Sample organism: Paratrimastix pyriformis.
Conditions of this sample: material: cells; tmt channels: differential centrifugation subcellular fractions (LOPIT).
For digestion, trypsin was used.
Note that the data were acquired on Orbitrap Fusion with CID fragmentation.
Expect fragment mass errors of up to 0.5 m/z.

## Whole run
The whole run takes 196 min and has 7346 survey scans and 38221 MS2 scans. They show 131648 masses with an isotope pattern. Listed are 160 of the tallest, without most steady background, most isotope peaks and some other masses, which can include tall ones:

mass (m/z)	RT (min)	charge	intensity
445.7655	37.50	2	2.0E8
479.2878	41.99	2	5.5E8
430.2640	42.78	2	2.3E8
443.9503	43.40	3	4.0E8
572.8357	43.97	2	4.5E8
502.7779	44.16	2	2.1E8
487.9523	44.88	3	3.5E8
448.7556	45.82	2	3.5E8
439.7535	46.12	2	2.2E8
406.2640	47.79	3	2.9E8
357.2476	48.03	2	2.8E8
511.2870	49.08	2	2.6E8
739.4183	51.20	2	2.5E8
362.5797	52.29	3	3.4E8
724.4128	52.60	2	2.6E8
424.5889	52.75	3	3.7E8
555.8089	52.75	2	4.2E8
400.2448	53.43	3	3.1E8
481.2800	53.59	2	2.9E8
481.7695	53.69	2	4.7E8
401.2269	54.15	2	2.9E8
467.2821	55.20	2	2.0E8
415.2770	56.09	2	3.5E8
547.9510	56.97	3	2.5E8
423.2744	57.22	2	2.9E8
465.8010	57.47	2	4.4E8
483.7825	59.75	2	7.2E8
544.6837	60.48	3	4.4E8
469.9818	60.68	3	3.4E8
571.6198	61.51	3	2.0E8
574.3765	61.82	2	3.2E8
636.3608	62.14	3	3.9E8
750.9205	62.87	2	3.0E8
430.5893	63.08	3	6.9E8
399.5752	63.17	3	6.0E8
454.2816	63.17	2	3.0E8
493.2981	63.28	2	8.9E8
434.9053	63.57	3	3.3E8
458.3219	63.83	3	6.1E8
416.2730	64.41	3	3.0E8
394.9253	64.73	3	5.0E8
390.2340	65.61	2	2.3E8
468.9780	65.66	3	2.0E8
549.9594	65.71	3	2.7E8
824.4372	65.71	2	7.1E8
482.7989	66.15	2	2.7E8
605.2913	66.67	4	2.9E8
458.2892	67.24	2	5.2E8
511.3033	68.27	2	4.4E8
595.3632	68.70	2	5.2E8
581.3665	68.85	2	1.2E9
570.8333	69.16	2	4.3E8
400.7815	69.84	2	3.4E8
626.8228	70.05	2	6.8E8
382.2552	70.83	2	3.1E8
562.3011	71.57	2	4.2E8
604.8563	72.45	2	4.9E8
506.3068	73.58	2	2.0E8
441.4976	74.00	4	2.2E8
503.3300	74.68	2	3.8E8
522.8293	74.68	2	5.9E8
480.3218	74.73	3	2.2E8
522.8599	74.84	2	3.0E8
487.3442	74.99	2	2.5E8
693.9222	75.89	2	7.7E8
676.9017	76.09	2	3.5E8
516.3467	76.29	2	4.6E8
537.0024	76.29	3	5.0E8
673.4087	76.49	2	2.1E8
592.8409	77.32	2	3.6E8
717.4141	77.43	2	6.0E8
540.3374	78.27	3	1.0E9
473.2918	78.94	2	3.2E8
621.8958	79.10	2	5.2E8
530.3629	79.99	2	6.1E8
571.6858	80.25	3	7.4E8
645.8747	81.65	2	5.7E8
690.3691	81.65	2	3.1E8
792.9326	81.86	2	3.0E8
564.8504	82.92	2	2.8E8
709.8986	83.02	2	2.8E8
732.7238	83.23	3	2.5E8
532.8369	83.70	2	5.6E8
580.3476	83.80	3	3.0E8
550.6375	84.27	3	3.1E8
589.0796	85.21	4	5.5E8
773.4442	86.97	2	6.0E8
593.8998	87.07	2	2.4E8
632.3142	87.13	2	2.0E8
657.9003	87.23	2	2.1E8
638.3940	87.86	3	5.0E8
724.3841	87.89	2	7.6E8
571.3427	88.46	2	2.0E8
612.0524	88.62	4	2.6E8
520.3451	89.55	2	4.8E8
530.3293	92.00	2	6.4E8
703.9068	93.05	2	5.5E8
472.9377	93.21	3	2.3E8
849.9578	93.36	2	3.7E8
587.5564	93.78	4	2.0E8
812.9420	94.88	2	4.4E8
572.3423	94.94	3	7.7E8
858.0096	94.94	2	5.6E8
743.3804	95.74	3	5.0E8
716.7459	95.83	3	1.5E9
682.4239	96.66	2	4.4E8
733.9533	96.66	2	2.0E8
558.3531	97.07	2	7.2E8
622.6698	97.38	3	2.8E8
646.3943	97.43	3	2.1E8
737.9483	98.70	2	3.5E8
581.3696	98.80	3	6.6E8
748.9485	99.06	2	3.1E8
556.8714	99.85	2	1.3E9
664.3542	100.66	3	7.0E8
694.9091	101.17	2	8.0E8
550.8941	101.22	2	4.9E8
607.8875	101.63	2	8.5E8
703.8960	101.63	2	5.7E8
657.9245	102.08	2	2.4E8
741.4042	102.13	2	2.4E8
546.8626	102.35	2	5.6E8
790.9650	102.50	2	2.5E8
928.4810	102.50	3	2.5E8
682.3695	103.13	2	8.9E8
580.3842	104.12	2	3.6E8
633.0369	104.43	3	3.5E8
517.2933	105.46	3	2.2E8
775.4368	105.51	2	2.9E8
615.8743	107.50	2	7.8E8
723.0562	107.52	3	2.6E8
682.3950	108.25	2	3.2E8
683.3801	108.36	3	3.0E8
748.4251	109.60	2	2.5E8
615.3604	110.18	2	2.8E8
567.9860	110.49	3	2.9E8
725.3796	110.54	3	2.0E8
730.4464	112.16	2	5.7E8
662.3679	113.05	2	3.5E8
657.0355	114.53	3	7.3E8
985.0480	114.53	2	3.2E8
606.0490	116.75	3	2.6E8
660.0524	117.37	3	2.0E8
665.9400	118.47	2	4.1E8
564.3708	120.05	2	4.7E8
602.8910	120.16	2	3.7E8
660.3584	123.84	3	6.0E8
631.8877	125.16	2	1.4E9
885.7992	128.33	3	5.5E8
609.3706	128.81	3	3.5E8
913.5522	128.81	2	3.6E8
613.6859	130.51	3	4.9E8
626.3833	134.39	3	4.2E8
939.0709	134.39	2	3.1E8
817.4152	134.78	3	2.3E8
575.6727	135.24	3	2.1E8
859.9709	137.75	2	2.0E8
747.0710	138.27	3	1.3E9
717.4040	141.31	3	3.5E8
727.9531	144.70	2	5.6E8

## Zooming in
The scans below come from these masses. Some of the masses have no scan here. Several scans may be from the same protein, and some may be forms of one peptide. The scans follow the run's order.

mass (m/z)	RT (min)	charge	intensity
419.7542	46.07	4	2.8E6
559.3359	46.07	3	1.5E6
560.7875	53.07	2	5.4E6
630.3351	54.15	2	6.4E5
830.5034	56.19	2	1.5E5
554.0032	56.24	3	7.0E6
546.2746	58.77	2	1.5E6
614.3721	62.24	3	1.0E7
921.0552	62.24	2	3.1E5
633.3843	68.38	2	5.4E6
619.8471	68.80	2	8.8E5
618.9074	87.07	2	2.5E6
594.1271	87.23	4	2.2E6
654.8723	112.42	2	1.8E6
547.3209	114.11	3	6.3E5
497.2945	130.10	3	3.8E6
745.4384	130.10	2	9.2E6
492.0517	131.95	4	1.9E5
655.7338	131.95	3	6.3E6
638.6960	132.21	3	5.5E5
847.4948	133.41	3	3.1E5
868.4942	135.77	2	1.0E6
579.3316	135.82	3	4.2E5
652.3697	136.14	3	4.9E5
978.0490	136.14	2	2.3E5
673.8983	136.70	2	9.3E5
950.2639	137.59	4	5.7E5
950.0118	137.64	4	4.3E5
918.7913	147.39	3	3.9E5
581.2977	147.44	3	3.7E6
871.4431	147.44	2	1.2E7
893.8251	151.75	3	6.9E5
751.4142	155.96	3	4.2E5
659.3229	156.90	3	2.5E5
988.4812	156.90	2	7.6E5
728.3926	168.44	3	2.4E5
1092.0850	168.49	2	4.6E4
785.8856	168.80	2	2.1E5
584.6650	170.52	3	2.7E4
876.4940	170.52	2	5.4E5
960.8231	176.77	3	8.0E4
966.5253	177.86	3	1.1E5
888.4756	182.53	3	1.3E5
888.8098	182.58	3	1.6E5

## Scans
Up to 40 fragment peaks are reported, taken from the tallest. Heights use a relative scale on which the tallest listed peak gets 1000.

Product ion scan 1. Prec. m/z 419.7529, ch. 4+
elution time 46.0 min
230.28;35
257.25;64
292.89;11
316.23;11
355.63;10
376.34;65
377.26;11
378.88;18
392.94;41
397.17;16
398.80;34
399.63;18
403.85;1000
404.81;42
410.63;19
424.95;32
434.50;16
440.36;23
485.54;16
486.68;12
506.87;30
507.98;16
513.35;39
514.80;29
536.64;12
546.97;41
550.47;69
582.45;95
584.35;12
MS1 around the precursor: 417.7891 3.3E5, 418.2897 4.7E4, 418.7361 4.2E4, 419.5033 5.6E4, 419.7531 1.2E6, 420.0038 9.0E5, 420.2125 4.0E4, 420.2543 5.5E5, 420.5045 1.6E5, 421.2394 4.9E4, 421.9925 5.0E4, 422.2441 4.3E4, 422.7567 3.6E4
Ions assigned: 257.25 = y2²⁺, 376.34 = y1, 377.26 = y1 isotope, 424.95 = b3²⁺, 513.35 = y2, 546.97 = b5²⁺, 582.45 = b6²⁺
First choice: [TMT6plex]-NM[Oxidation]K[TMT6plex]PFAHK[TMT6plex], 0.90

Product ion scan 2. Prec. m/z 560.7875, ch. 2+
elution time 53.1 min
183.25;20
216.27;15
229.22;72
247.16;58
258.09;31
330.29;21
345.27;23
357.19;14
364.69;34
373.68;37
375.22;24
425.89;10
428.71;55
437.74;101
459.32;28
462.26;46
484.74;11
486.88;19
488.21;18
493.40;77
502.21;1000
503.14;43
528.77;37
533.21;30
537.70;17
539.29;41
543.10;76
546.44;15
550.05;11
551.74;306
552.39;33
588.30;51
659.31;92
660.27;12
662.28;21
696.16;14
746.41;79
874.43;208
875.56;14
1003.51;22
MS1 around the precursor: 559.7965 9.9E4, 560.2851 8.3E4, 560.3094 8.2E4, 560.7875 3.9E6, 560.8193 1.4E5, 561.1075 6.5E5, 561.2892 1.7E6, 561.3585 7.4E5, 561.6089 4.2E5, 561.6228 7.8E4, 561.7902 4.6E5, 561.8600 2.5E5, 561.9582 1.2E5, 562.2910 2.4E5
Ions assigned: 229.22 = y2-H2O, 247.16 = y2, 375.22 = y3, 459.32 = b3, 462.26 = y4, 533.21 = y5, 551.74 = p-H2O²⁺, 588.30 = b4, 659.31 = b5, 660.27 = b5 isotope, 662.28 = y6, 746.41 = b6, 874.43 = b7, 875.56 = b7 isotope, 1003.51 = b8
First choice: [TMT6plex]-GTAEASQEV, 0.99

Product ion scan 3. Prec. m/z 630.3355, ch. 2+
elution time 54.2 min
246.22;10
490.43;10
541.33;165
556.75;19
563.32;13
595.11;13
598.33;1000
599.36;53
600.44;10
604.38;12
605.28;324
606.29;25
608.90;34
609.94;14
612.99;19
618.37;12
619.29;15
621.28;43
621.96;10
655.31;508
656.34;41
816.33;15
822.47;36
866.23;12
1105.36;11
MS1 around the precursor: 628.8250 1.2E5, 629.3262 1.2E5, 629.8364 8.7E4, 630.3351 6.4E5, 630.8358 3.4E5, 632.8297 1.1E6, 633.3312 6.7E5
Ions assigned: 541.33 = y5-NH3, 605.28 = b3, 606.29 = b3 isotope, 621.28 = p-H2O²⁺, 655.31 = y6, 656.34 = y6 isotope, 816.33 = b5
First choice: [TMT6plex]-M[Oxidation]LDPNPATR, 0.45

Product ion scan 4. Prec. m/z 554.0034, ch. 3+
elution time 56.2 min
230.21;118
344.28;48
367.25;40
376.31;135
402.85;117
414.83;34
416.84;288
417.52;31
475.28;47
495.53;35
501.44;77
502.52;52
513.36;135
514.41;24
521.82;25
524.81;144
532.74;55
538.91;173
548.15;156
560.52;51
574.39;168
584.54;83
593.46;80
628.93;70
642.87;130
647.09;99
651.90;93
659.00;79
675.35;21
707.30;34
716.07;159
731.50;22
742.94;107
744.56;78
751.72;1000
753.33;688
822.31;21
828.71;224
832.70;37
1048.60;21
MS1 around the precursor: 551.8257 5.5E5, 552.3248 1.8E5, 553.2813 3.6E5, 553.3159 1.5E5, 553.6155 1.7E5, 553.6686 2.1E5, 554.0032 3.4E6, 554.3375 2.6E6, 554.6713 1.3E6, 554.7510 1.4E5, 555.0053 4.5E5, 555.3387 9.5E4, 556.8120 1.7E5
Against scan 1, this peptide measures about 15.99 Da lighter. Shared peaks include scan 1's y1 and y2. Moved by the same mass, divided by the ion's charge: scan 1's b3²⁺ to 416.84, b5²⁺ to 538.91, b6²⁺ to 574.39.
Ions assigned: 344.28 = b1, 376.31 = y1, 414.83 = y5²⁺, 416.84 = b3²⁺, 475.28 = b2, 495.53 = y2-H2O, 513.36 = y2, 514.41 = y2 isotope, 538.91 = b5²⁺, 548.15 = p-H2O³⁺, 574.39 = b6²⁺, 584.54 = y3, 593.46 = y6²⁺, 642.87 = b7²⁺, 659.00 = y7²⁺, 731.50 = y4, 828.71 = y5, 832.70 = b3
First choice: [TMT6plex]-NMK[TMT6plex]PFAHK[TMT6plex], 0.99

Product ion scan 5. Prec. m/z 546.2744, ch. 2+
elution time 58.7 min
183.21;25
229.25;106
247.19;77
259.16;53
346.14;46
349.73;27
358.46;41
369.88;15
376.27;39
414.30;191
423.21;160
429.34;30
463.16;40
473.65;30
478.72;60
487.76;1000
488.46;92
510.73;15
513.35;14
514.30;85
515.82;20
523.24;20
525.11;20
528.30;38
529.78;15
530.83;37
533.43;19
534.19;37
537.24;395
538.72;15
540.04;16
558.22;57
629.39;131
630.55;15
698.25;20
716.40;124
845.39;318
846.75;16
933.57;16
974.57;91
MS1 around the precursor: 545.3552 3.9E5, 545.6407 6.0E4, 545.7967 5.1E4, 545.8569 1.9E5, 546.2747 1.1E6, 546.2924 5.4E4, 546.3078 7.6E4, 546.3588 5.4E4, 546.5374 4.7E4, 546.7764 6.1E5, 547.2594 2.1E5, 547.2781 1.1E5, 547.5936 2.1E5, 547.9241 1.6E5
Ions assigned: 229.25 = y2-H2O, 247.19 = y2, 259.16 = a1, 358.46 = b2, 376.27 = y3, 429.34 = b3, 463.16 = y4, 534.19 = y5, 537.24 = p-H2O²⁺, 558.22 = b4, 629.39 = b5, 630.55 = b5 isotope, 716.40 = b6, 845.39 = b7, 974.57 = b8
First choice: [TMT6plex]-GAAEASQ[Deamidated]EV, 0.99

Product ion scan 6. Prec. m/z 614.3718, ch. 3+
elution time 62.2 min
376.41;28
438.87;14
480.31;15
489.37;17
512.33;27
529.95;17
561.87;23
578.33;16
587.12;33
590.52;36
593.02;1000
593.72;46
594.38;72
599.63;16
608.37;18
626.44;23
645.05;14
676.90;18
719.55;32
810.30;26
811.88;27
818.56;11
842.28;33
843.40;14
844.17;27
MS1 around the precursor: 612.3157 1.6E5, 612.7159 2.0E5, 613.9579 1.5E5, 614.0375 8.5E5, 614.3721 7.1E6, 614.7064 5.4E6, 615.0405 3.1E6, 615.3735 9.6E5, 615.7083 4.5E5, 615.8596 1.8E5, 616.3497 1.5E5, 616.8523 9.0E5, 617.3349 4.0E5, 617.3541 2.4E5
Ions assigned: 376.41 = y1, 512.33 = b5²⁺, 561.87 = b6²⁺, 590.52 = y3, 626.44 = b7²⁺, 719.55 = y4, 818.56 = y5
First choice: [TMT6plex]-K[TMT6plex]TSTM[Oxidation]VETLK[TMT6plex], 0.90

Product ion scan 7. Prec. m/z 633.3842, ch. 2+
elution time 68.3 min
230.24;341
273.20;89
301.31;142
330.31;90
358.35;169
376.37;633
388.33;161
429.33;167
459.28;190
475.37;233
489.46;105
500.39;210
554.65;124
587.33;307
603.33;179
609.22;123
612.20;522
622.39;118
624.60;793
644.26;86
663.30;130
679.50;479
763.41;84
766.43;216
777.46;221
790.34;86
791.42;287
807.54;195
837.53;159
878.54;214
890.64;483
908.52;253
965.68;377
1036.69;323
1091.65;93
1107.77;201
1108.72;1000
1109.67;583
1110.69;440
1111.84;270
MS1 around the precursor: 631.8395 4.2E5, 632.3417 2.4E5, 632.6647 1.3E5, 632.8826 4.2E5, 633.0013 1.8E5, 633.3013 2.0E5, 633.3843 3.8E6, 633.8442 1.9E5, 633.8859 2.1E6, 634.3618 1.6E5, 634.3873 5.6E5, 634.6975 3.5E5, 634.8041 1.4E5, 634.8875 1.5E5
Ions assigned: 273.20 = a1, 301.31 = b1, 358.35 = y1-H2O, 376.37 = y1, 388.33 = b2, 459.28 = b3, 475.37 = y2, 587.33 = b4, 622.39 = y3, 624.60 = p-H2O²⁺, 644.26 = b5, 679.50 = y4, 791.42 = b6, 807.54 = y5, 878.54 = y6, 890.64 = b7, 965.68 = y7
First choice: [TMT6plex]-ASAQGFVK[TMT6plex], 0.99

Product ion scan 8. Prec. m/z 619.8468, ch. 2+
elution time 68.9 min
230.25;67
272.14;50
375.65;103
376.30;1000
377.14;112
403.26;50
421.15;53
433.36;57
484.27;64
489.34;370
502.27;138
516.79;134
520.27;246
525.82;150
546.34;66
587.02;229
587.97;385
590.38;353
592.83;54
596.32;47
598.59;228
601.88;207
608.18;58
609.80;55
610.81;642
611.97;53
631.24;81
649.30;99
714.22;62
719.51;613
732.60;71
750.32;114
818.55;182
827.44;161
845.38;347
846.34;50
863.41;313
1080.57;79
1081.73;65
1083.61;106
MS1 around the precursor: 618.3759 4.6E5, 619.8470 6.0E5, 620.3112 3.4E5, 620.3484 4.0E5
Relative to scan 6, the neutral mass is about 602.41 Da lighter. Recurring here: that scan's y1, y3, y4 and y5.
Ions assigned: 272.14 = b3-H2O, 376.30 = y1, 377.14 = y1 isotope, 403.26 = b4-H2O, 421.15 = b4, 489.34 = y2, 502.27 = b5-H2O, 516.79 = y7-H2O²⁺, 520.27 = b5, 525.82 = y7²⁺, 590.38 = y3, 610.81 = p-H2O²⁺, 631.24 = b6-H2O, 649.30 = b6, 719.51 = y4, 750.32 = b7, 818.55 = y5, 845.38 = b8-H2O, 846.34 = b8-H2O isotope, 863.41 = b8
First choice: TSTMVETLK[TMT6plex], 0.99

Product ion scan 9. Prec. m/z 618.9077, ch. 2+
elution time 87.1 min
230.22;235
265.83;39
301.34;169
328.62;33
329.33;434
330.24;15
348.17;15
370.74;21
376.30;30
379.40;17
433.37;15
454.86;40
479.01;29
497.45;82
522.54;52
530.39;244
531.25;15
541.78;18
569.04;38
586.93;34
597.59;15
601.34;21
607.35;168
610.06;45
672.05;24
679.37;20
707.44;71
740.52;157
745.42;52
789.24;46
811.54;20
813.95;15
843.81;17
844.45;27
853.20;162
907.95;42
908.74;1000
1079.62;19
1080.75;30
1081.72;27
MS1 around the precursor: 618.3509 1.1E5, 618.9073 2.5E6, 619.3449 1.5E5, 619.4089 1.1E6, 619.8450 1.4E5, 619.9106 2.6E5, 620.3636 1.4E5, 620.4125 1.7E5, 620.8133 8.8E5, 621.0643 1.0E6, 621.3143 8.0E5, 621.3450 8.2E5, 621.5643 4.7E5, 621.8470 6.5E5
Ions assigned: 301.34 = a1, 329.33 = b1, 370.74 = y5²⁺, 376.30 = y1, 433.37 = y2, 454.86 = y7²⁺, 497.45 = b3, 530.39 = y3, 531.25 = y3 isotope, 610.06 = p-H2O²⁺, 707.44 = b5, 740.52 = y5, 811.54 = y6, 908.74 = y7
First choice: [TMT6plex]-VPAPLPGK[TMT6plex], 0.99

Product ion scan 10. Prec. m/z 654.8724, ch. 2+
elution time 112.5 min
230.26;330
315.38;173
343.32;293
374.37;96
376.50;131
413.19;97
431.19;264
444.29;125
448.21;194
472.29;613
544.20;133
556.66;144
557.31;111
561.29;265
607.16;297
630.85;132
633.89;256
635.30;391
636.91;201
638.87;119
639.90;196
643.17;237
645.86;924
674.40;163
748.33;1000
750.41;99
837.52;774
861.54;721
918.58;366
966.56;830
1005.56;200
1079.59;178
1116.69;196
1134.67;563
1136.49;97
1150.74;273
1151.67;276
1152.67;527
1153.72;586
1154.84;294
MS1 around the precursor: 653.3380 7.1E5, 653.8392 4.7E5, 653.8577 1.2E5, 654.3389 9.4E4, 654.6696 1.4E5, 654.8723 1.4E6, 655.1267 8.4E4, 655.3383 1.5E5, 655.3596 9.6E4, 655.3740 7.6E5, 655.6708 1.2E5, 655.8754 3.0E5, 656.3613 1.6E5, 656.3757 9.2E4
Ions assigned: 315.38 = a1, 343.32 = b1, 431.19 = y4-NH3, 444.29 = a2, 448.21 = y4, 472.29 = b2, 544.20 = y5-NH3, 561.29 = y5, 635.30 = b3, 645.86 = p-H2O²⁺, 674.40 = y6, 748.33 = b4, 837.52 = y7, 861.54 = b5, 918.58 = b6, 966.56 = y8, 1005.56 = b7, 1116.69 = b8-H2O, 1134.67 = b8
First choice: [TMT6plex]-LEYLLGSER, 0.99

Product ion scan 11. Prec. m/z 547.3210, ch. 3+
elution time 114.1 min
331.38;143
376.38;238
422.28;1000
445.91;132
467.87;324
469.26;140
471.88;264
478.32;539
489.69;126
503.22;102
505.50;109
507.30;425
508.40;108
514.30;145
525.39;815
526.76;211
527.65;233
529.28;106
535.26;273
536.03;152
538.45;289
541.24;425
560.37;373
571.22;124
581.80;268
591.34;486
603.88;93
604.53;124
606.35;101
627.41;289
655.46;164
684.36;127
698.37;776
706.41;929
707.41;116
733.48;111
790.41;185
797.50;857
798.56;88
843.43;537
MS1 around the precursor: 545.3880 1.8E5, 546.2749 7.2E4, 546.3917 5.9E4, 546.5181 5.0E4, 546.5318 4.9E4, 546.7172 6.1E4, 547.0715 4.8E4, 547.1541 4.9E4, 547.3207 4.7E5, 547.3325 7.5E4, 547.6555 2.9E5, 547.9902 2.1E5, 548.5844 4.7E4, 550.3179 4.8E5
Ions assigned: 422.28 = y7²⁺, 467.87 = b7²⁺, 471.88 = y8²⁺, 478.32 = y4, 507.30 = y9²⁺, 514.30 = b3, 525.39 = b8²⁺, 541.24 = p-H2O³⁺, 581.80 = b9²⁺, 591.34 = y5, 627.41 = b4, 655.46 = b10²⁺, 698.37 = b5, 706.41 = y6, 707.41 = y6 isotope, 733.48 = b12²⁺, 797.50 = b6, 798.56 = b6 isotope, 843.43 = y7
First choice: [TMT6plex]-NIGLAVHDLFVGR, 0.99

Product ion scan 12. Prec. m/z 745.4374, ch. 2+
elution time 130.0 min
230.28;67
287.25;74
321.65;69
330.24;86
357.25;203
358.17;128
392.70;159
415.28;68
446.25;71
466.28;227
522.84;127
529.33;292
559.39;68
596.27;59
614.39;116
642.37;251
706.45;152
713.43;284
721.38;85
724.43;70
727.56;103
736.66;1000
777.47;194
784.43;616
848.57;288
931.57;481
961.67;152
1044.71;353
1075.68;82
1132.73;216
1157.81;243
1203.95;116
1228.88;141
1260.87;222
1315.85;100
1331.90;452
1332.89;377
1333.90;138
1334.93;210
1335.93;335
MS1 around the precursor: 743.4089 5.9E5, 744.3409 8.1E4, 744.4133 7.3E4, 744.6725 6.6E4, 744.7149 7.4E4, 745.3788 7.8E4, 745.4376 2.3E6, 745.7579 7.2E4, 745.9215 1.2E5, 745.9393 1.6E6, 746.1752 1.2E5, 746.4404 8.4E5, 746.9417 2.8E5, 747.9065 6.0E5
Ions assigned: 287.25 = b1, 330.24 = a2, 415.28 = b3, 446.25 = y4, 529.33 = b4, 559.39 = y5, 614.39 = a5, 642.37 = b5, 706.45 = y6, 713.43 = b6, 736.66 = p-H2O²⁺, 777.47 = y7, 784.43 = b7, 848.57 = y8, 931.57 = b8, 961.67 = y9, 1044.71 = b9, 1075.68 = y10, 1132.73 = y11, 1157.81 = b10, 1228.88 = b11, 1315.85 = b12
First choice: [TMT6plex]-GAGNLAAFLLASR, 0.99

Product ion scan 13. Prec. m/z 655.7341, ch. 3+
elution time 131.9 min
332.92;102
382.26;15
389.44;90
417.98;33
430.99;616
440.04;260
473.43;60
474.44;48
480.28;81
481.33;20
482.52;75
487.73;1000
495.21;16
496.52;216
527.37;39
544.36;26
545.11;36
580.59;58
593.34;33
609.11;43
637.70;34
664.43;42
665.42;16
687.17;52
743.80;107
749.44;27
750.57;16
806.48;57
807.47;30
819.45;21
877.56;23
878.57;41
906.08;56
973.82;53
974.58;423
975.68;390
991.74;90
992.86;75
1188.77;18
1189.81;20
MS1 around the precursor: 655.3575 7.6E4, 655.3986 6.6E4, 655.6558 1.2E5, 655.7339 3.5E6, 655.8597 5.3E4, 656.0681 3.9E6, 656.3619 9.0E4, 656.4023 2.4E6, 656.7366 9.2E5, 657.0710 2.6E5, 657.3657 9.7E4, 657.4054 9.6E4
Ions assigned: 332.92 = b4²⁺, 389.44 = b5²⁺, 430.99 = b6-H2O²⁺ or y9-NH3²⁺, 440.04 = b6²⁺, 480.28 = y4, 481.33 = y4 isotope, 487.73 = y10²⁺, 496.52 = b7²⁺, 527.37 = b3, 544.36 = y11²⁺, 545.11 = b8²⁺, 580.59 = b9²⁺, 593.34 = y5, 609.11 = b10²⁺, 637.70 = b11²⁺, 664.43 = b4, 665.42 = b4 isotope, 687.17 = b12²⁺, 743.80 = b13²⁺, 749.44 = y7, 750.57 = y7 isotope, 806.48 = y8, 807.47 = y8 isotope, 877.56 = y9, 878.57 = b6, 974.58 = y10, 991.74 = b7, 1188.77 = y12
First choice: [TMT6plex]-LLAHITIPAGGVLPNIH, 0.99

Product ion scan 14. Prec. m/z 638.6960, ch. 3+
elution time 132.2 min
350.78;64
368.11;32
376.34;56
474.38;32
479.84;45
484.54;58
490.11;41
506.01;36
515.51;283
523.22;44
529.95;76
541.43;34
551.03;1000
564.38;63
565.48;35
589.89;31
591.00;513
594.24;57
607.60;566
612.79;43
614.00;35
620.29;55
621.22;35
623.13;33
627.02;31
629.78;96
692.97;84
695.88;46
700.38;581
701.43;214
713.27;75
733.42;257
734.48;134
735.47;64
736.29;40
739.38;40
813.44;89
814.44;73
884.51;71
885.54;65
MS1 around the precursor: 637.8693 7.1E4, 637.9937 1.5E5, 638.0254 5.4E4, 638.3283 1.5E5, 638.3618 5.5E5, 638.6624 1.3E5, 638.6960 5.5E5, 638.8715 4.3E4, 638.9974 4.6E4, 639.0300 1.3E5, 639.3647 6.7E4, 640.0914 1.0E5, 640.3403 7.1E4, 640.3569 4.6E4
Ions assigned: 515.51 = b8²⁺, 551.03 = b9²⁺, 591.00 = y11²⁺, 607.60 = b10²⁺, 620.29 = b4, 700.38 = y6, 701.43 = y6 isotope, 733.42 = b5, 734.48 = b5 isotope, 813.44 = y7, 884.51 = y8
First choice: [TMT6plex]-FTAALPQAALPLAEDR isolated at M+1, 0.90

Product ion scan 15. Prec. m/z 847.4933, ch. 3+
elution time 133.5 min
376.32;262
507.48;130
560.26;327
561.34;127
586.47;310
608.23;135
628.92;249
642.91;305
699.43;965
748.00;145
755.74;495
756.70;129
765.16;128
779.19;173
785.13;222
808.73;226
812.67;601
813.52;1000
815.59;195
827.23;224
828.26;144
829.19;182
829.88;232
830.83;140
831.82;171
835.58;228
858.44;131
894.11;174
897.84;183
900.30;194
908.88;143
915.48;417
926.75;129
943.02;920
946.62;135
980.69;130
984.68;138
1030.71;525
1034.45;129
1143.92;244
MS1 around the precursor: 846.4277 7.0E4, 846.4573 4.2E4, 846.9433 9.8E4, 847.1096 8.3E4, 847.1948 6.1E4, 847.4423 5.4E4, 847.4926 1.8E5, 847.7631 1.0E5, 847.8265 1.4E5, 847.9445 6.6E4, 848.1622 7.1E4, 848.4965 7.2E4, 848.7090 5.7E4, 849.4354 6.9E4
Ions assigned: 376.32 = y1, 507.48 = y2, 586.47 = b6²⁺, 628.92 = y9²⁺, 642.91 = b7²⁺, 699.43 = b8²⁺, 755.74 = b9²⁺, 813.52 = b10²⁺, 815.59 = b3, 858.44 = y5, 915.48 = y6, 1030.71 = y7
First choice: [TMT6plex]-DLK[TMT6plex]LENILLN[Deamidated]GSYTMK[TMT6plex], 0.99

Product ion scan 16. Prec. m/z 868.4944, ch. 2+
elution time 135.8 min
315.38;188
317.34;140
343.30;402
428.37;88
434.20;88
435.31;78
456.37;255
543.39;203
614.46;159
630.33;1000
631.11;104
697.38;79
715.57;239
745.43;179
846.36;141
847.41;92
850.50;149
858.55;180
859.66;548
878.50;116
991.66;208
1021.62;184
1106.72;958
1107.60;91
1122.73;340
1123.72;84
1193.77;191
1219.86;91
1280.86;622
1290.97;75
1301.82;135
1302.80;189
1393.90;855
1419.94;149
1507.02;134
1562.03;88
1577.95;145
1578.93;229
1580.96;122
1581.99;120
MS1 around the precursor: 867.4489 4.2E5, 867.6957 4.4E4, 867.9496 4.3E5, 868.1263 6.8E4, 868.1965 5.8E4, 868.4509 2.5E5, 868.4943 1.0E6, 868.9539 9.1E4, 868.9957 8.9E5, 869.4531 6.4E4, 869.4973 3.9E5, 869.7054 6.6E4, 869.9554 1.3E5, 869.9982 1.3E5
Ions assigned: 315.38 = a1, 317.34 = y3, 343.30 = b1, 428.37 = a2 or y4-H2O, 456.37 = b2, 543.39 = b3, 614.46 = b4, 630.33 = y6, 715.57 = b5, 745.43 = y7, 850.50 = a6, 858.55 = y8, 859.66 = p-H2O²⁺, 878.50 = b6, 991.66 = b7, 1021.62 = y9, 1106.72 = b8, 1107.60 = b8 isotope, 1122.73 = y10, 1123.72 = y10 isotope, 1193.77 = y11, 1219.86 = b9, 1280.86 = y12, 1290.97 = b10, 1393.90 = y13, 1419.94 = b11, 1562.03 = b13
First choice: [TMT6plex]-ILSATYLDLAEAAR, 0.99

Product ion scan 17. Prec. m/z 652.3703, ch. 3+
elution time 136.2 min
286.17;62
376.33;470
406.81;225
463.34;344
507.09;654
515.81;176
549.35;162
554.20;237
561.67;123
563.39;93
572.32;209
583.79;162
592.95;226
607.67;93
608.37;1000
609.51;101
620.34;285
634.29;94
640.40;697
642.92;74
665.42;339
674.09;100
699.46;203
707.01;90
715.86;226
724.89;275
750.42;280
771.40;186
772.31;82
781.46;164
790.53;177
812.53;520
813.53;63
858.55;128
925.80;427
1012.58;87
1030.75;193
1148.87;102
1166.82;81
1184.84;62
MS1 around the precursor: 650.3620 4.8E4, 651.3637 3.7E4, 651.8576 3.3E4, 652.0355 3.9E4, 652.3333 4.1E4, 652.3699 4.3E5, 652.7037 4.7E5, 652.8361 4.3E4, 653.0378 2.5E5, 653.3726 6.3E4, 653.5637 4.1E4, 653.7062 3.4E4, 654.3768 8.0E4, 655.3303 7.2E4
Against scan 15, the neutral mass is about 585.37 Da lighter. The peaks in common include scan 15's y1, y5 and y7. Shifted by that mass, divided by the ion's charge: scan 15's b8²⁺ to 406.81 (b5²⁺ here), b9²⁺ to 463.34 (b6²⁺ here).
Ions assigned: 376.33 = y1, 406.81 = b5²⁺, 463.34 = b6²⁺, 507.09 = y2 or y7-H2O²⁺, 515.81 = y7²⁺, 549.35 = b8²⁺, 563.39 = y8-H2O²⁺, 572.32 = y8²⁺, 583.79 = b9-H2O²⁺, 592.95 = b9²⁺, 608.37 = y3, 609.51 = y3 isotope, 665.42 = b10-H2O²⁺, 699.46 = b4, 715.86 = b11-H2O²⁺, 724.89 = b11²⁺, 771.40 = y4, 772.31 = y4 isotope, 781.46 = b12-H2O²⁺, 790.53 = b12²⁺, 812.53 = b5, 813.53 = b5 isotope, 858.55 = y5, 925.80 = b6, 1030.75 = y7, 1184.84 = b9
First choice: [TMT6plex]-LENILLN[Deamidated]GSYTMK[TMT6plex], 0.95

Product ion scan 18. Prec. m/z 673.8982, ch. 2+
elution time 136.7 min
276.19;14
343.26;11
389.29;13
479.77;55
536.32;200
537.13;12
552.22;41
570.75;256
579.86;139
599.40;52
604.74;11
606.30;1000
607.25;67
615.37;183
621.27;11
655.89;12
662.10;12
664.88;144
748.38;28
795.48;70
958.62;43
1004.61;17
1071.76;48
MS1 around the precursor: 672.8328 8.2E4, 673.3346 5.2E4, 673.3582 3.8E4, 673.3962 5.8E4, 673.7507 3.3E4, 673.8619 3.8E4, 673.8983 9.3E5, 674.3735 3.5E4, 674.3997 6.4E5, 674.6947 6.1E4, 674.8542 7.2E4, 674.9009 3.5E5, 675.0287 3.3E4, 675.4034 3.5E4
Ions assigned: 276.19 = y3, 343.26 = b1, 389.29 = y4, 552.22 = y5, 599.40 = b5, 664.88 = p-H2O²⁺, 748.38 = y7, 795.48 = b7, 958.62 = b8, 1071.76 = b9
First choice: [TMT6plex]-IGAGAPVYLSAV, 0.90

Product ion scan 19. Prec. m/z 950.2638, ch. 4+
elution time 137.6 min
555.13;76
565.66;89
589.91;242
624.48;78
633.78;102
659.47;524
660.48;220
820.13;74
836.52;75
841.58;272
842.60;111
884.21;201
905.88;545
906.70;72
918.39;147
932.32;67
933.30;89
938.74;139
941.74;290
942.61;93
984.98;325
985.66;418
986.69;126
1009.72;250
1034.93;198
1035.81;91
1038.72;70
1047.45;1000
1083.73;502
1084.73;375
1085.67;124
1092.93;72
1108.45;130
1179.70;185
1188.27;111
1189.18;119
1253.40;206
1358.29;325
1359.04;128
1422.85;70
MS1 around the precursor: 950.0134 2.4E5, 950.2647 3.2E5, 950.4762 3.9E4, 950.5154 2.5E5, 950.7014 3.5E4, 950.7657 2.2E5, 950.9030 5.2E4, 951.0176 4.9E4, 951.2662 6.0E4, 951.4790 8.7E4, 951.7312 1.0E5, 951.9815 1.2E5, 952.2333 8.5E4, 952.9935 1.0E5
Ions assigned: 565.66 = y6²⁺, 659.47 = y4, 660.48 = y4 isotope, 841.58 = b6, 842.60 = b6 isotope, 884.21 = y11²⁺, 905.88 = y19³⁺, 941.74 = y12²⁺, 984.98 = y13²⁺, 1034.93 = y14²⁺, 1083.73 = b8, 1084.73 = b8 isotope, 1108.45 = y15²⁺, 1188.27 = y16²⁺, 1422.85 = b11
First choice: [TMT6plex]-LAQEGIIEPLEC[Carbamidomethyl]FVSN[Deamidated]ELEEHK[TMT6plex]IPEGK[TMT6plex] isolated at M+1, 0.70

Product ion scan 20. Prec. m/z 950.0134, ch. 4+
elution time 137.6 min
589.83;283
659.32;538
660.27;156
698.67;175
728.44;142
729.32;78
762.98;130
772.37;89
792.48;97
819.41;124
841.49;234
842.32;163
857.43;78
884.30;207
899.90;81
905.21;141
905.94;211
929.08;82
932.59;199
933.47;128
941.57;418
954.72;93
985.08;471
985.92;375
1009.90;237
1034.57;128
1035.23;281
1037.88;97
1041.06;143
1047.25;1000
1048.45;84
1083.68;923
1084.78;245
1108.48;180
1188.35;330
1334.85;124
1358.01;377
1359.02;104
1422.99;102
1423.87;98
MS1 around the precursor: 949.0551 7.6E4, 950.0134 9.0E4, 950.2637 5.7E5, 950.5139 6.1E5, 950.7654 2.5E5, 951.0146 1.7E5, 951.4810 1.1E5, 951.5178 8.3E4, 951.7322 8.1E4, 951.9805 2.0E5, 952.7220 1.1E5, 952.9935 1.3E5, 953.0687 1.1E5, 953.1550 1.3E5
Ions assigned: 659.32 = y4, 660.27 = y4 isotope, 698.67 = y8²⁺, 728.44 = b5, 729.32 = b5 isotope, 762.98 = y9²⁺, 772.37 = y5, 819.41 = y10²⁺, 841.49 = b6, 842.32 = b6 isotope, 857.43 = b13-NH3²⁺, 884.30 = y11²⁺, 941.57 = y12²⁺, 954.72 = b7, 985.08 = y13²⁺, 1034.57 = y14²⁺, 1047.25 = b23³⁺, 1083.68 = b8, 1084.78 = b8 isotope, 1108.48 = y15²⁺, 1188.35 = y16²⁺, 1334.85 = b21²⁺, 1358.01 = y19²⁺
First choice: [TMT6plex]-LAQEGIIEPLEC[Carbamidomethyl]FVSN[Deamidated]ELEEHK[TMT6plex]IPEGK[TMT6plex], 0.95

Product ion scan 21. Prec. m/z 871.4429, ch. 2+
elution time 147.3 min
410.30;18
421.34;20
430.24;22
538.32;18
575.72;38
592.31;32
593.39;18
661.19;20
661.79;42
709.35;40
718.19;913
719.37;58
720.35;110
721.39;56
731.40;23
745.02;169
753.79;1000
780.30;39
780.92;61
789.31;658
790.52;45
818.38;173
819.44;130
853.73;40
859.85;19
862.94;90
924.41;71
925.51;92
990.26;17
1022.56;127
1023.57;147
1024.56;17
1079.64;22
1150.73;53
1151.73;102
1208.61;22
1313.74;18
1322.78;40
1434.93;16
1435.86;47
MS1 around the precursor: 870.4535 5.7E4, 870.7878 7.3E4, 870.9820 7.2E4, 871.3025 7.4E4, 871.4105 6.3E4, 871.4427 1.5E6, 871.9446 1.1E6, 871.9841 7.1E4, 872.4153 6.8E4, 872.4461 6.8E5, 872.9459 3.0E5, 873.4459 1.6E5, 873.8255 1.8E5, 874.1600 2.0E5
Ions assigned: 421.34 = y4, 430.24 = b2, 592.31 = y6, 719.37 = b4, 720.35 = y8, 721.39 = y8 isotope, 818.38 = b5, 924.41 = y10, 1022.56 = b7, 1023.57 = y11, 1024.56 = y11 isotope, 1079.64 = b8, 1150.73 = b9
First choice: [TMT6plex]-TVC[Carbamidomethyl]EVGFGAGNLAAF, 0.99

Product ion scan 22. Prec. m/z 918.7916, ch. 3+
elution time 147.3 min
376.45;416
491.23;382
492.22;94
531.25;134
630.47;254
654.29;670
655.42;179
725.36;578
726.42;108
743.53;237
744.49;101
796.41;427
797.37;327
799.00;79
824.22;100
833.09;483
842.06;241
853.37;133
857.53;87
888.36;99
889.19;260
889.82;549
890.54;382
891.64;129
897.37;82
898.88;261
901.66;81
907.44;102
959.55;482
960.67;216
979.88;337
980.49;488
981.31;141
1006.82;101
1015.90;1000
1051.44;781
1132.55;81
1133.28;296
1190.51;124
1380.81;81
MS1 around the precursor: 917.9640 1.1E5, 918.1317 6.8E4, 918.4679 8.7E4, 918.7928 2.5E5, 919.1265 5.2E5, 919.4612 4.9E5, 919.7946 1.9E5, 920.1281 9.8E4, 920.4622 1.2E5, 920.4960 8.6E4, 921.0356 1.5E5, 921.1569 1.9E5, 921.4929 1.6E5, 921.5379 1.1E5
Ions assigned: 376.45 = y1, 491.23 = y2, 492.22 = y2 isotope, 531.25 = b3, 630.47 = b4, 654.29 = y3, 655.42 = y3 isotope, 725.36 = y4, 726.42 = y4 isotope, 743.53 = b5, 744.49 = b5 isotope, 796.41 = y5, 833.09 = b13-H2O²⁺, 842.06 = b13²⁺, 890.54 = b6, 891.64 = b6 isotope, 898.88 = b14²⁺, 959.55 = y6, 960.67 = y6 isotope, 979.88 = b15²⁺, 1006.82 = y15²⁺ or b16-H2O²⁺, 1015.90 = b16²⁺, 1051.44 = b17²⁺, 1132.55 = b18²⁺, 1190.51 = b19²⁺
First choice: [TMT6plex]-N[Deamidated]SVVLFDDMQTDSLYAAYDK[TMT6plex], 0.95

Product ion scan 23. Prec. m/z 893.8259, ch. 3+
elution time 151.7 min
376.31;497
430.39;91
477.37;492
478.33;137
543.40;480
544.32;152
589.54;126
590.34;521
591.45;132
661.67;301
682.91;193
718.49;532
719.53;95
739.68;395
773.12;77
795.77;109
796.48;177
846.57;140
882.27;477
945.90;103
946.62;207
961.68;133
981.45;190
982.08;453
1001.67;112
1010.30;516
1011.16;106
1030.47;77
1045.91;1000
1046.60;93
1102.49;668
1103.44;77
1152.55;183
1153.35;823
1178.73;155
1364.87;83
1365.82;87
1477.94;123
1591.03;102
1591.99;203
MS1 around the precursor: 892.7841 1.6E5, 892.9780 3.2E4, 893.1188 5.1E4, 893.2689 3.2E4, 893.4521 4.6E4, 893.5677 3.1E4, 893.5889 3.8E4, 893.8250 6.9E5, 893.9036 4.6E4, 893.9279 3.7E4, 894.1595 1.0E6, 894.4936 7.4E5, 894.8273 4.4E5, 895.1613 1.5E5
Ions assigned: 376.31 = y1, 430.39 = b2, 477.37 = y2, 478.33 = y2 isotope, 543.40 = b3, 544.32 = b3 isotope, 590.34 = y3, 591.45 = y3 isotope, 661.67 = y4, 682.91 = b9²⁺, 718.49 = y5, 719.53 = y5 isotope, 739.68 = b10²⁺, 795.77 = b11²⁺, 846.57 = y7, 945.90 = b14²⁺, 961.68 = y8, 981.45 = b15²⁺, 1010.30 = b16²⁺, 1045.91 = b17²⁺, 1102.49 = b18²⁺, 1152.55 = b19²⁺, 1178.73 = b8, 1364.87 = b9, 1365.82 = b9 isotope, 1477.94 = b10, 1591.03 = b11
First choice: [TMT6plex]-SLLPC[Carbamidomethyl]TNYWLIQDGAGALTK[TMT6plex], 0.99

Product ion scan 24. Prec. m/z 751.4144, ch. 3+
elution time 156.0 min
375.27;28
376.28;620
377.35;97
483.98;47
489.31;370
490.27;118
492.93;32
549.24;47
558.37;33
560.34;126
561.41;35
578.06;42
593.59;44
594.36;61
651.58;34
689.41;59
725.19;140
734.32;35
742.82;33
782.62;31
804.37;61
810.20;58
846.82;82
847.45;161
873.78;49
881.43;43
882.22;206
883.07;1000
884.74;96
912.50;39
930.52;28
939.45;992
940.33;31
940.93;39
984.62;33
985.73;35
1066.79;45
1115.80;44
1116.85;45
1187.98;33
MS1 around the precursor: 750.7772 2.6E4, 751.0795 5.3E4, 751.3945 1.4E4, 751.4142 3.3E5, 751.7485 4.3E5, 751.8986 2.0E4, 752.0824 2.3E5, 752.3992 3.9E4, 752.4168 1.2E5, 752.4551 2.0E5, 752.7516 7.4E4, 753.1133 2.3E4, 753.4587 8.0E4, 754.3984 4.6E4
Ions assigned: 376.28 = y1, 377.35 = y1 isotope, 489.31 = y2, 490.27 = y2 isotope, 549.24 = b8-H2O²⁺, 558.37 = b8²⁺, 560.34 = y3, 561.41 = y3 isotope, 651.58 = b10²⁺, 689.41 = y4, 725.19 = b11²⁺, 782.62 = b12²⁺, 804.37 = y5, 846.82 = b13²⁺, 882.22 = b14²⁺, 939.45 = b15²⁺, 984.62 = b7
First choice: [TMT6plex]-LLDQAITMADFDEAIK[TMT6plex], 0.99

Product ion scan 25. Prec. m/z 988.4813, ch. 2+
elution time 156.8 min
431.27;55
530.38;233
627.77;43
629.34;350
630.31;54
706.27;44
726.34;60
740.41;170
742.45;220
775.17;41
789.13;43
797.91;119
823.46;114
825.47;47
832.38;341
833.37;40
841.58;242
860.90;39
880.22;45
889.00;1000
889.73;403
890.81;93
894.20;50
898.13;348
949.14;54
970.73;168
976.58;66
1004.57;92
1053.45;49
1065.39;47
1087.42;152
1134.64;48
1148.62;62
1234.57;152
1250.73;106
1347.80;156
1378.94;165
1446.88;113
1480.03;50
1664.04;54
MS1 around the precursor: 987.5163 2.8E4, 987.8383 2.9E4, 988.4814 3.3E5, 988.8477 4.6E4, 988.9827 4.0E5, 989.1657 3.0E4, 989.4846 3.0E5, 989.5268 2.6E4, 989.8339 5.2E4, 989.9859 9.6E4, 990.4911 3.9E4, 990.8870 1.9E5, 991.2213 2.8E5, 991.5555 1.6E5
Ions assigned: 431.27 = b2, 530.38 = b3, 629.34 = b4, 630.31 = b4 isotope, 726.34 = y6, 742.45 = b5, 889.73 = b6, 890.81 = b6 isotope, 976.58 = a7, 1004.57 = b7, 1087.42 = y9, 1234.57 = y10, 1250.73 = b9, 1347.80 = y11, 1378.94 = b10, 1446.88 = y12, 1480.03 = b11, 1664.04 = b13-H2O
First choice: [TMT6plex]-NSVVLFDDMQTDSLY, 0.99

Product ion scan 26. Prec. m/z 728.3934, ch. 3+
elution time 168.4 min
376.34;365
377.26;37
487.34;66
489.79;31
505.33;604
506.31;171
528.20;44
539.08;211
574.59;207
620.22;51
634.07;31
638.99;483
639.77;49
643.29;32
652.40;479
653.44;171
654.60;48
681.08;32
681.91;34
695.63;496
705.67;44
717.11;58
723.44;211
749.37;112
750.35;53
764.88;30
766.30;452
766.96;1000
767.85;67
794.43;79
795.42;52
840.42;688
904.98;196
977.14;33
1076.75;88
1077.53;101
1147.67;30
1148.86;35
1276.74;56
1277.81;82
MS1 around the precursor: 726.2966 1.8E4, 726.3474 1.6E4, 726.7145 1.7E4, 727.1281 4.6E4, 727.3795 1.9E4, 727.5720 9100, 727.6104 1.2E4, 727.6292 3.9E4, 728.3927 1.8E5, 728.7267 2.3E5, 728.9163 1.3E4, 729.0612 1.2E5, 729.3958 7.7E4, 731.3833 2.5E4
Ions assigned: 376.34 = y1, 377.26 = b1, 487.34 = y2-H2O, 505.33 = y2, 506.31 = y2 isotope, 539.08 = b7²⁺, 574.59 = b8²⁺, 620.22 = b3, 638.99 = b9²⁺, 652.40 = y3, 653.44 = y3 isotope, 695.63 = b10²⁺, 723.44 = y4, 749.37 = b4, 750.35 = b4 isotope, 766.30 = b12²⁺, 794.43 = y5, 795.42 = y5 isotope, 840.42 = b13²⁺, 1076.75 = b7, 1147.67 = b8, 1276.74 = b9
First choice: [TMT6plex]-FGWEPMVAEIAAFEK[TMT6plex], 0.99

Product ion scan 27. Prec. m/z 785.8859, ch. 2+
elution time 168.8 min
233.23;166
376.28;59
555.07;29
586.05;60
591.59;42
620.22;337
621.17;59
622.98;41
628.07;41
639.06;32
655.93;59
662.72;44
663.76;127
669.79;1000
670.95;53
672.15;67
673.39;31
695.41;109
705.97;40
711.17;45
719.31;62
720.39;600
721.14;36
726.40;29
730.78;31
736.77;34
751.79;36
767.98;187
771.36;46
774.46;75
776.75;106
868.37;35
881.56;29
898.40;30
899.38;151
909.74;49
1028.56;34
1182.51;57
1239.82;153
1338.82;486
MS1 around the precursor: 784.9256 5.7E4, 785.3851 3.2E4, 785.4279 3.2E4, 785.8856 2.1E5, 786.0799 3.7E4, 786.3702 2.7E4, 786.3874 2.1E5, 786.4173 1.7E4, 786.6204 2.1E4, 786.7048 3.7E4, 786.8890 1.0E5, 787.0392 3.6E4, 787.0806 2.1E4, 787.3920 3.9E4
Ions assigned: 233.23 = y2, 776.75 = p-H2O²⁺, 881.56 = b5-H2O, 899.38 = b5, 1182.51 = b7, 1239.82 = b8, 1338.82 = b9
First choice: [TMT6plex]-EFDYDPWGVTL, 0.99

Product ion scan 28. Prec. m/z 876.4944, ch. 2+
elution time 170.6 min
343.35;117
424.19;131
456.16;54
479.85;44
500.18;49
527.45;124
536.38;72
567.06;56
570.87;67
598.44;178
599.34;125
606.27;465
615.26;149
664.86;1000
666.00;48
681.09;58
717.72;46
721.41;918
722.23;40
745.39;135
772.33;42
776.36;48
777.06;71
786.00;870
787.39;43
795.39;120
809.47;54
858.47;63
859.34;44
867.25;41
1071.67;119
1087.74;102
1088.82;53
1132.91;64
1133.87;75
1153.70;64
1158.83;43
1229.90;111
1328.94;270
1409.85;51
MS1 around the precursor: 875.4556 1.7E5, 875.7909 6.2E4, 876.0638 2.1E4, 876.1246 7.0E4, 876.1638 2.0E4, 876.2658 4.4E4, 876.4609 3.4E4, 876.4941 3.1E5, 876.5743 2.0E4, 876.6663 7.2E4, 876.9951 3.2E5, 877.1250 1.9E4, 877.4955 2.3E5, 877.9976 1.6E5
Against scan 18, the neutral mass is about 405.19 Da heavier. Recurring here: scan 18's b1, b7 and b9. Moved by the same mass: that scan's y7 to 1153.70 (y10 here).
Ions assigned: 343.35 = b1, 424.19 = y3, 776.36 = y7-H2O, 795.39 = b7, 1071.67 = b9, 1153.70 = y10, 1158.83 = b10, 1229.90 = b11, 1328.94 = b12, 1409.85 = y14
First choice: [TMT6plex]-IGAGAPVYLSAVLEY, 0.99

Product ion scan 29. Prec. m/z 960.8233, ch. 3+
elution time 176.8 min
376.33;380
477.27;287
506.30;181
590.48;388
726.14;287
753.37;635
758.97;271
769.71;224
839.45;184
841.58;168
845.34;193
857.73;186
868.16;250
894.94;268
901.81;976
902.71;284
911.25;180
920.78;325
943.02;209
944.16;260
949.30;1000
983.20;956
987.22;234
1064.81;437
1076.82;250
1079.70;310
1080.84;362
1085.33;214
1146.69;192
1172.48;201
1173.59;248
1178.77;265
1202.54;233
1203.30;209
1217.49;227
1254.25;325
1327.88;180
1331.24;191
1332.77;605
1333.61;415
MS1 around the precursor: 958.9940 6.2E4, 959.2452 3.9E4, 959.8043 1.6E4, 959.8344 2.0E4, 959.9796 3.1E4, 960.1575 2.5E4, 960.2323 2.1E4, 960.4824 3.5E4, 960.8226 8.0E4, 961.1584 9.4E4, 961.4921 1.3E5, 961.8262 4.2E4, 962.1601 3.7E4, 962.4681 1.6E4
Ions assigned: 376.33 = y1, 477.27 = y2, 590.48 = y3, 753.37 = y4, 839.45 = b6, 845.34 = b12²⁺, 901.81 = b13²⁺, 983.20 = b14²⁺, 1064.81 = b15²⁺, 1079.70 = y6, 1172.48 = b8, 1202.54 = b17²⁺, 1332.77 = b9, 1333.61 = b9 isotope
First choice: [TMT6plex]-DPIGNIM[Oxidation]WC[Carbamidomethyl]PMQLYYYITK[TMT6plex], 0.90; [TMT6plex]-DPIGNIMWC[Carbamidomethyl]PM[Oxidation]QLYYYITK[TMT6plex], 0.05
The peaks do not settle the modification site.

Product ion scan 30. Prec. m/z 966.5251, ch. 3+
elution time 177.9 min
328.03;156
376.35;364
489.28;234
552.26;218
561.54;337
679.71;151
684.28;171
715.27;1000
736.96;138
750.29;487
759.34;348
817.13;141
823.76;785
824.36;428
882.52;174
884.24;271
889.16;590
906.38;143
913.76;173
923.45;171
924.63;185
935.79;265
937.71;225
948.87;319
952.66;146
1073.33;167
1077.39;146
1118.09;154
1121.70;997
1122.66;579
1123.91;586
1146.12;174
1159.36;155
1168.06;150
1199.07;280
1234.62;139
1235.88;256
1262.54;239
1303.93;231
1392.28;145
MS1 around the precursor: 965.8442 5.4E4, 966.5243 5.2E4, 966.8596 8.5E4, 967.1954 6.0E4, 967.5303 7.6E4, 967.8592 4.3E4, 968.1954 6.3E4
Ions assigned: 376.35 = y1, 489.28 = y2, 561.54 = y8²⁺, 684.28 = b4, 715.27 = b10²⁺, 750.29 = b11-H2O²⁺, 759.34 = b11²⁺, 823.76 = b12-H2O²⁺, 889.16 = b13²⁺, 913.76 = y14²⁺, 923.45 = y6, 937.71 = b14²⁺, 1121.70 = y8, 1122.66 = y8 isotope, 1234.62 = y9
First choice: [TMT6plex]-EPEVFQIEDLSFLPTGEFTLK[TMT6plex], 0.90

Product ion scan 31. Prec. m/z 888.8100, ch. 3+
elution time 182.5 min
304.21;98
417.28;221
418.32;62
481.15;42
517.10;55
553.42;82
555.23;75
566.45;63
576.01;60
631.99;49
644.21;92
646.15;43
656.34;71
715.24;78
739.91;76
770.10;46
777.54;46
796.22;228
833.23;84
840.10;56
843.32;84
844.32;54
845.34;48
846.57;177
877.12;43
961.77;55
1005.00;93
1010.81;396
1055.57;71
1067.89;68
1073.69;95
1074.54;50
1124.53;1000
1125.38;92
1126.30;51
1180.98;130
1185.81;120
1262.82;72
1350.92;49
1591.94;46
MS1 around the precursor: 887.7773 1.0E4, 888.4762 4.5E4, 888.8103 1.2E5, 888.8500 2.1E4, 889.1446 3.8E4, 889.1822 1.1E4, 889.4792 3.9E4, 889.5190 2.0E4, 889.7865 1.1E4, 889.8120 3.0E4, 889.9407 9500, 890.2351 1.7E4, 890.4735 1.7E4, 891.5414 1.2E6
Ions assigned: 304.21 = y2, 417.28 = y3, 418.32 = y3 isotope, 644.21 = y5, 715.24 = y6, 796.22 = b12²⁺, 843.32 = y7, 844.32 = y7 isotope, 846.57 = b13²⁺, 1010.81 = b16²⁺, 1055.57 = y9-H2O, 1067.89 = b17²⁺, 1073.69 = y9, 1074.54 = y9 isotope, 1124.53 = b18²⁺, 1180.98 = b19²⁺, 1262.82 = b9
First choice: [TMT6plex]-TLDEFQSVLSQITEQANILER isolated at M+1, 0.85

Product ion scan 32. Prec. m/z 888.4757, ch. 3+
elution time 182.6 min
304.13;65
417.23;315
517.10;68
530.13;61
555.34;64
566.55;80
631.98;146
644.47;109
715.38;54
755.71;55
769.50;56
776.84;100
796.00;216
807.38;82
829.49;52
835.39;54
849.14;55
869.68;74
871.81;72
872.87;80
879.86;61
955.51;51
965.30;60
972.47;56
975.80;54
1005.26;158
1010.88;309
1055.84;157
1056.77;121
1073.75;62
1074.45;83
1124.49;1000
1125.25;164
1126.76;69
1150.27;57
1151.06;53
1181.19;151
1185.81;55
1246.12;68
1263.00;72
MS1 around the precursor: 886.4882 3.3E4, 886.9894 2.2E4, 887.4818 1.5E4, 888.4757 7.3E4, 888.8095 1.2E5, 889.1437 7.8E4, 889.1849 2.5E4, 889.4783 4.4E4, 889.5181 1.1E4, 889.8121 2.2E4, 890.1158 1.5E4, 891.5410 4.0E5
Ions assigned: 304.13 = y2, 417.23 = y3, 631.98 = b9²⁺, 644.47 = y5, 715.38 = y6, 796.00 = b12²⁺, 807.38 = y14²⁺ or a5, 835.39 = b5, 955.51 = y8-NH3, 972.47 = y8, 1010.88 = b16²⁺, 1073.75 = y9, 1124.49 = b18²⁺
First choice: [TMT6plex]-TLDEFQSVLSQITEQANILER, 0.99

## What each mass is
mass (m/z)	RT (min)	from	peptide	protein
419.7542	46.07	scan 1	[TMT6plex]-NM[Oxidation]K[TMT6plex]PFAHK[TMT6plex]	Class I SAM-dependent methyltransferase (A0ABQ8UD19)
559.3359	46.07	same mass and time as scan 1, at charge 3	[TMT6plex]-NM[Oxidation]K[TMT6plex]PFAHK[TMT6plex]	Class I SAM-dependent methyltransferase (A0ABQ8UD19)
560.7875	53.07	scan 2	[TMT6plex]-GTAEASQEV	Histone H2A (A0ABQ8U8Z0)
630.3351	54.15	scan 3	[TMT6plex]-M[Oxidation]LDPNPATR (only a guess)	CBL-interacting protein kinase 23 (A0ABQ8UU28), if the peptide is right
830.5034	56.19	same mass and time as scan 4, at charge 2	[TMT6plex]-NMK[TMT6plex]PFAHK[TMT6plex]	Class I SAM-dependent methyltransferase (A0ABQ8UD19)
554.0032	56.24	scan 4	[TMT6plex]-NMK[TMT6plex]PFAHK[TMT6plex]	Class I SAM-dependent methyltransferase (A0ABQ8UD19)
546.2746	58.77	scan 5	[TMT6plex]-GAAEASQ[Deamidated]EV	a variant or close relative of Histone H2A (A0ABQ8U8Z0)
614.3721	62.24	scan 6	[TMT6plex]-K[TMT6plex]TSTM[Oxidation]VETLK[TMT6plex]	Histone H2A (A0ABQ8U8Z0)
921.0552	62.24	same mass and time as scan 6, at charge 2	[TMT6plex]-K[TMT6plex]TSTM[Oxidation]VETLK[TMT6plex]	Histone H2A (A0ABQ8U8Z0)
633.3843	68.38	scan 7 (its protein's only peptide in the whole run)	[TMT6plex]-ASAQGFVK[TMT6plex]	Sel1 repeat family protein (A0ABQ8UR09) (rests on one peptide)
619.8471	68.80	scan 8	TSTMVETLK[TMT6plex]	Histone H2A (A0ABQ8U8Z0)
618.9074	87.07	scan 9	[TMT6plex]-VPAPLPGK[TMT6plex]	Ornithine cyclodeaminase (A0ABQ8UAD1)
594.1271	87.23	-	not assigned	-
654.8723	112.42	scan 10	[TMT6plex]-LEYLLGSER	CBL-interacting protein kinase 23 (A0ABQ8UU28)
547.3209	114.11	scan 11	[TMT6plex]-NIGLAVHDLFVGR	Ornithine cyclodeaminase (A0ABQ8UAD1)
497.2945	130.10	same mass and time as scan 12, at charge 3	[TMT6plex]-GAGNLAAFLLASR	Class I SAM-dependent methyltransferase (A0ABQ8UD19)
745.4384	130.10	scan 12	[TMT6plex]-GAGNLAAFLLASR	Class I SAM-dependent methyltransferase (A0ABQ8UD19)
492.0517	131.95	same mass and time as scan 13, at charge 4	[TMT6plex]-LLAHITIPAGGVLPNIH	Histone H2A (A0ABQ8U8Z0)
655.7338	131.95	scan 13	[TMT6plex]-LLAHITIPAGGVLPNIH	Histone H2A (A0ABQ8U8Z0)
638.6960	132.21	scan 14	[TMT6plex]-FTAALPQAALPLAEDR isolated at M+1	Ribosome biogenesis ATPase RIX7 (A0ABQ8US64)
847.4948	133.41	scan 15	[TMT6plex]-DLK[TMT6plex]LENILLN[Deamidated]GSYTMK[TMT6plex]	CBL-interacting protein kinase 23 (A0ABQ8UU28)
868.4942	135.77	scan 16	[TMT6plex]-ILSATYLDLAEAAR	Cilia- and flagella-associated protein 44 (A0ABQ8UVC0)
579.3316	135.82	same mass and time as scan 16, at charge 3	[TMT6plex]-ILSATYLDLAEAAR	Cilia- and flagella-associated protein 44 (A0ABQ8UVC0)
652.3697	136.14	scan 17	[TMT6plex]-LENILLN[Deamidated]GSYTMK[TMT6plex]	CBL-interacting protein kinase 23 (A0ABQ8UU28)
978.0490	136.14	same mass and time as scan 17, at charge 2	[TMT6plex]-LENILLN[Deamidated]GSYTMK[TMT6plex]	CBL-interacting protein kinase 23 (A0ABQ8UU28)
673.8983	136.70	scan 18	[TMT6plex]-IGAGAPVYLSAV	Histone H2A (A0ABQ8U8Z0)
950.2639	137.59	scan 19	[TMT6plex]-LAQEGIIEPLEC[Carbamidomethyl]FVSN[Deamidated]ELEEHK[TMT6plex]IPEGK[TMT6plex] isolated at M+1 (uncertain)	Class I SAM-dependent methyltransferase (A0ABQ8UD19), if the peptide is right
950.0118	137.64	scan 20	[TMT6plex]-LAQEGIIEPLEC[Carbamidomethyl]FVSN[Deamidated]ELEEHK[TMT6plex]IPEGK[TMT6plex]	Class I SAM-dependent methyltransferase (A0ABQ8UD19)
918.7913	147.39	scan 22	[TMT6plex]-N[Deamidated]SVVLFDDMQTDSLYAAYDK[TMT6plex]	Class I SAM-dependent methyltransferase (A0ABQ8UD19)
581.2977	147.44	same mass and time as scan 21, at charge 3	[TMT6plex]-TVC[Carbamidomethyl]EVGFGAGNLAAF	Class I SAM-dependent methyltransferase (A0ABQ8UD19)
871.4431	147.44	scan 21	[TMT6plex]-TVC[Carbamidomethyl]EVGFGAGNLAAF	Class I SAM-dependent methyltransferase (A0ABQ8UD19)
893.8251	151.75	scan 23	[TMT6plex]-SLLPC[Carbamidomethyl]TNYWLIQDGAGALTK[TMT6plex]	Cilia- and flagella-associated protein 44 (A0ABQ8UVC0)
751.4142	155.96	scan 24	[TMT6plex]-LLDQAITMADFDEAIK[TMT6plex]	Ribosome biogenesis ATPase RIX7 (A0ABQ8US64)
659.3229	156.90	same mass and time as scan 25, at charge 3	[TMT6plex]-NSVVLFDDMQTDSLY	Class I SAM-dependent methyltransferase (A0ABQ8UD19)
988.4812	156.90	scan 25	[TMT6plex]-NSVVLFDDMQTDSLY	Class I SAM-dependent methyltransferase (A0ABQ8UD19)
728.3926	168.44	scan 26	[TMT6plex]-FGWEPMVAEIAAFEK[TMT6plex]	Cilia- and flagella-associated protein 44 (A0ABQ8UVC0)
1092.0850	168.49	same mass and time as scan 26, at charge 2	[TMT6plex]-FGWEPMVAEIAAFEK[TMT6plex]	Cilia- and flagella-associated protein 44 (A0ABQ8UVC0)
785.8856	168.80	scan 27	[TMT6plex]-EFDYDPWGVTL	CBL-interacting protein kinase 23 (A0ABQ8UU28)
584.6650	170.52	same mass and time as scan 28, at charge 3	[TMT6plex]-IGAGAPVYLSAVLEY	Histone H2A (A0ABQ8U8Z0)
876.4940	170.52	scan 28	[TMT6plex]-IGAGAPVYLSAVLEY	Histone H2A (A0ABQ8U8Z0)
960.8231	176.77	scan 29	[TMT6plex]-DPIGNIM[Oxidation]WC[Carbamidomethyl]PMQLYYYITK[TMT6plex] (site uncertain)	Class I SAM-dependent methyltransferase (A0ABQ8UD19)
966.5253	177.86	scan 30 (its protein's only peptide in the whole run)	[TMT6plex]-EPEVFQIEDLSFLPTGEFTLK[TMT6plex]	Uncharacterized protein (A0ABQ8UNL2) (rests on one peptide)
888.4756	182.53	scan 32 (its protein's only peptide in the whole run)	[TMT6plex]-TLDEFQSVLSQITEQANILER	Uncharacterized protein (A0ABQ8UIE0) (rests on one peptide)
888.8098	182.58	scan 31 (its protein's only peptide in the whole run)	[TMT6plex]-TLDEFQSVLSQITEQANILER isolated at M+1	Uncharacterized protein (A0ABQ8UIE0) (rests on one peptide)

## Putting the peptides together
- Scans 1, 4, 12, 20, 21, 22, 25 and 29: 7 peptides of Class I SAM-dependent methyltransferase (PAPYR_8574, A0ABQ8UD19). These scans cover residues 119-137, 145-164 and 232-286 of its 295 residues. Scan 19 may belong here too.
- Scans 2, 5, 6, 8, 13, 18 and 28: 7 peptides of Histone H2A (PAPYR_10303, A0ABQ8U8Z0) or of its close relatives.
- Scans 9 and 11: 2 peptides of Ornithine cyclodeaminase (PAPYR_8564, A0ABQ8UAD1). These scans cover residues 293-305 and 320-327 of its 330 residues.
- Scans 10, 15, 17 and 27: 4 peptides of CBL-interacting protein kinase 23 (PAPYR_619, A0ABQ8UU28). These scans cover residues 307-322, 400-410 and 547-555 of its 621 residues. Scan 3 may belong here too.
- Scans 14 and 24: 2 peptides of Ribosome biogenesis ATPase RIX7 (PAPYR_3578, A0ABQ8US64). These scans cover residues 583-598 and 837-852 of its 925 residues.
- Scans 16, 23 and 26: 3 peptides of Cilia- and flagella-associated protein 44 (PAPYR_294, A0ABQ8UVC0). These scans cover residues 1234-1253, 1459-1473 and 1567-1580 of its 3210 residues.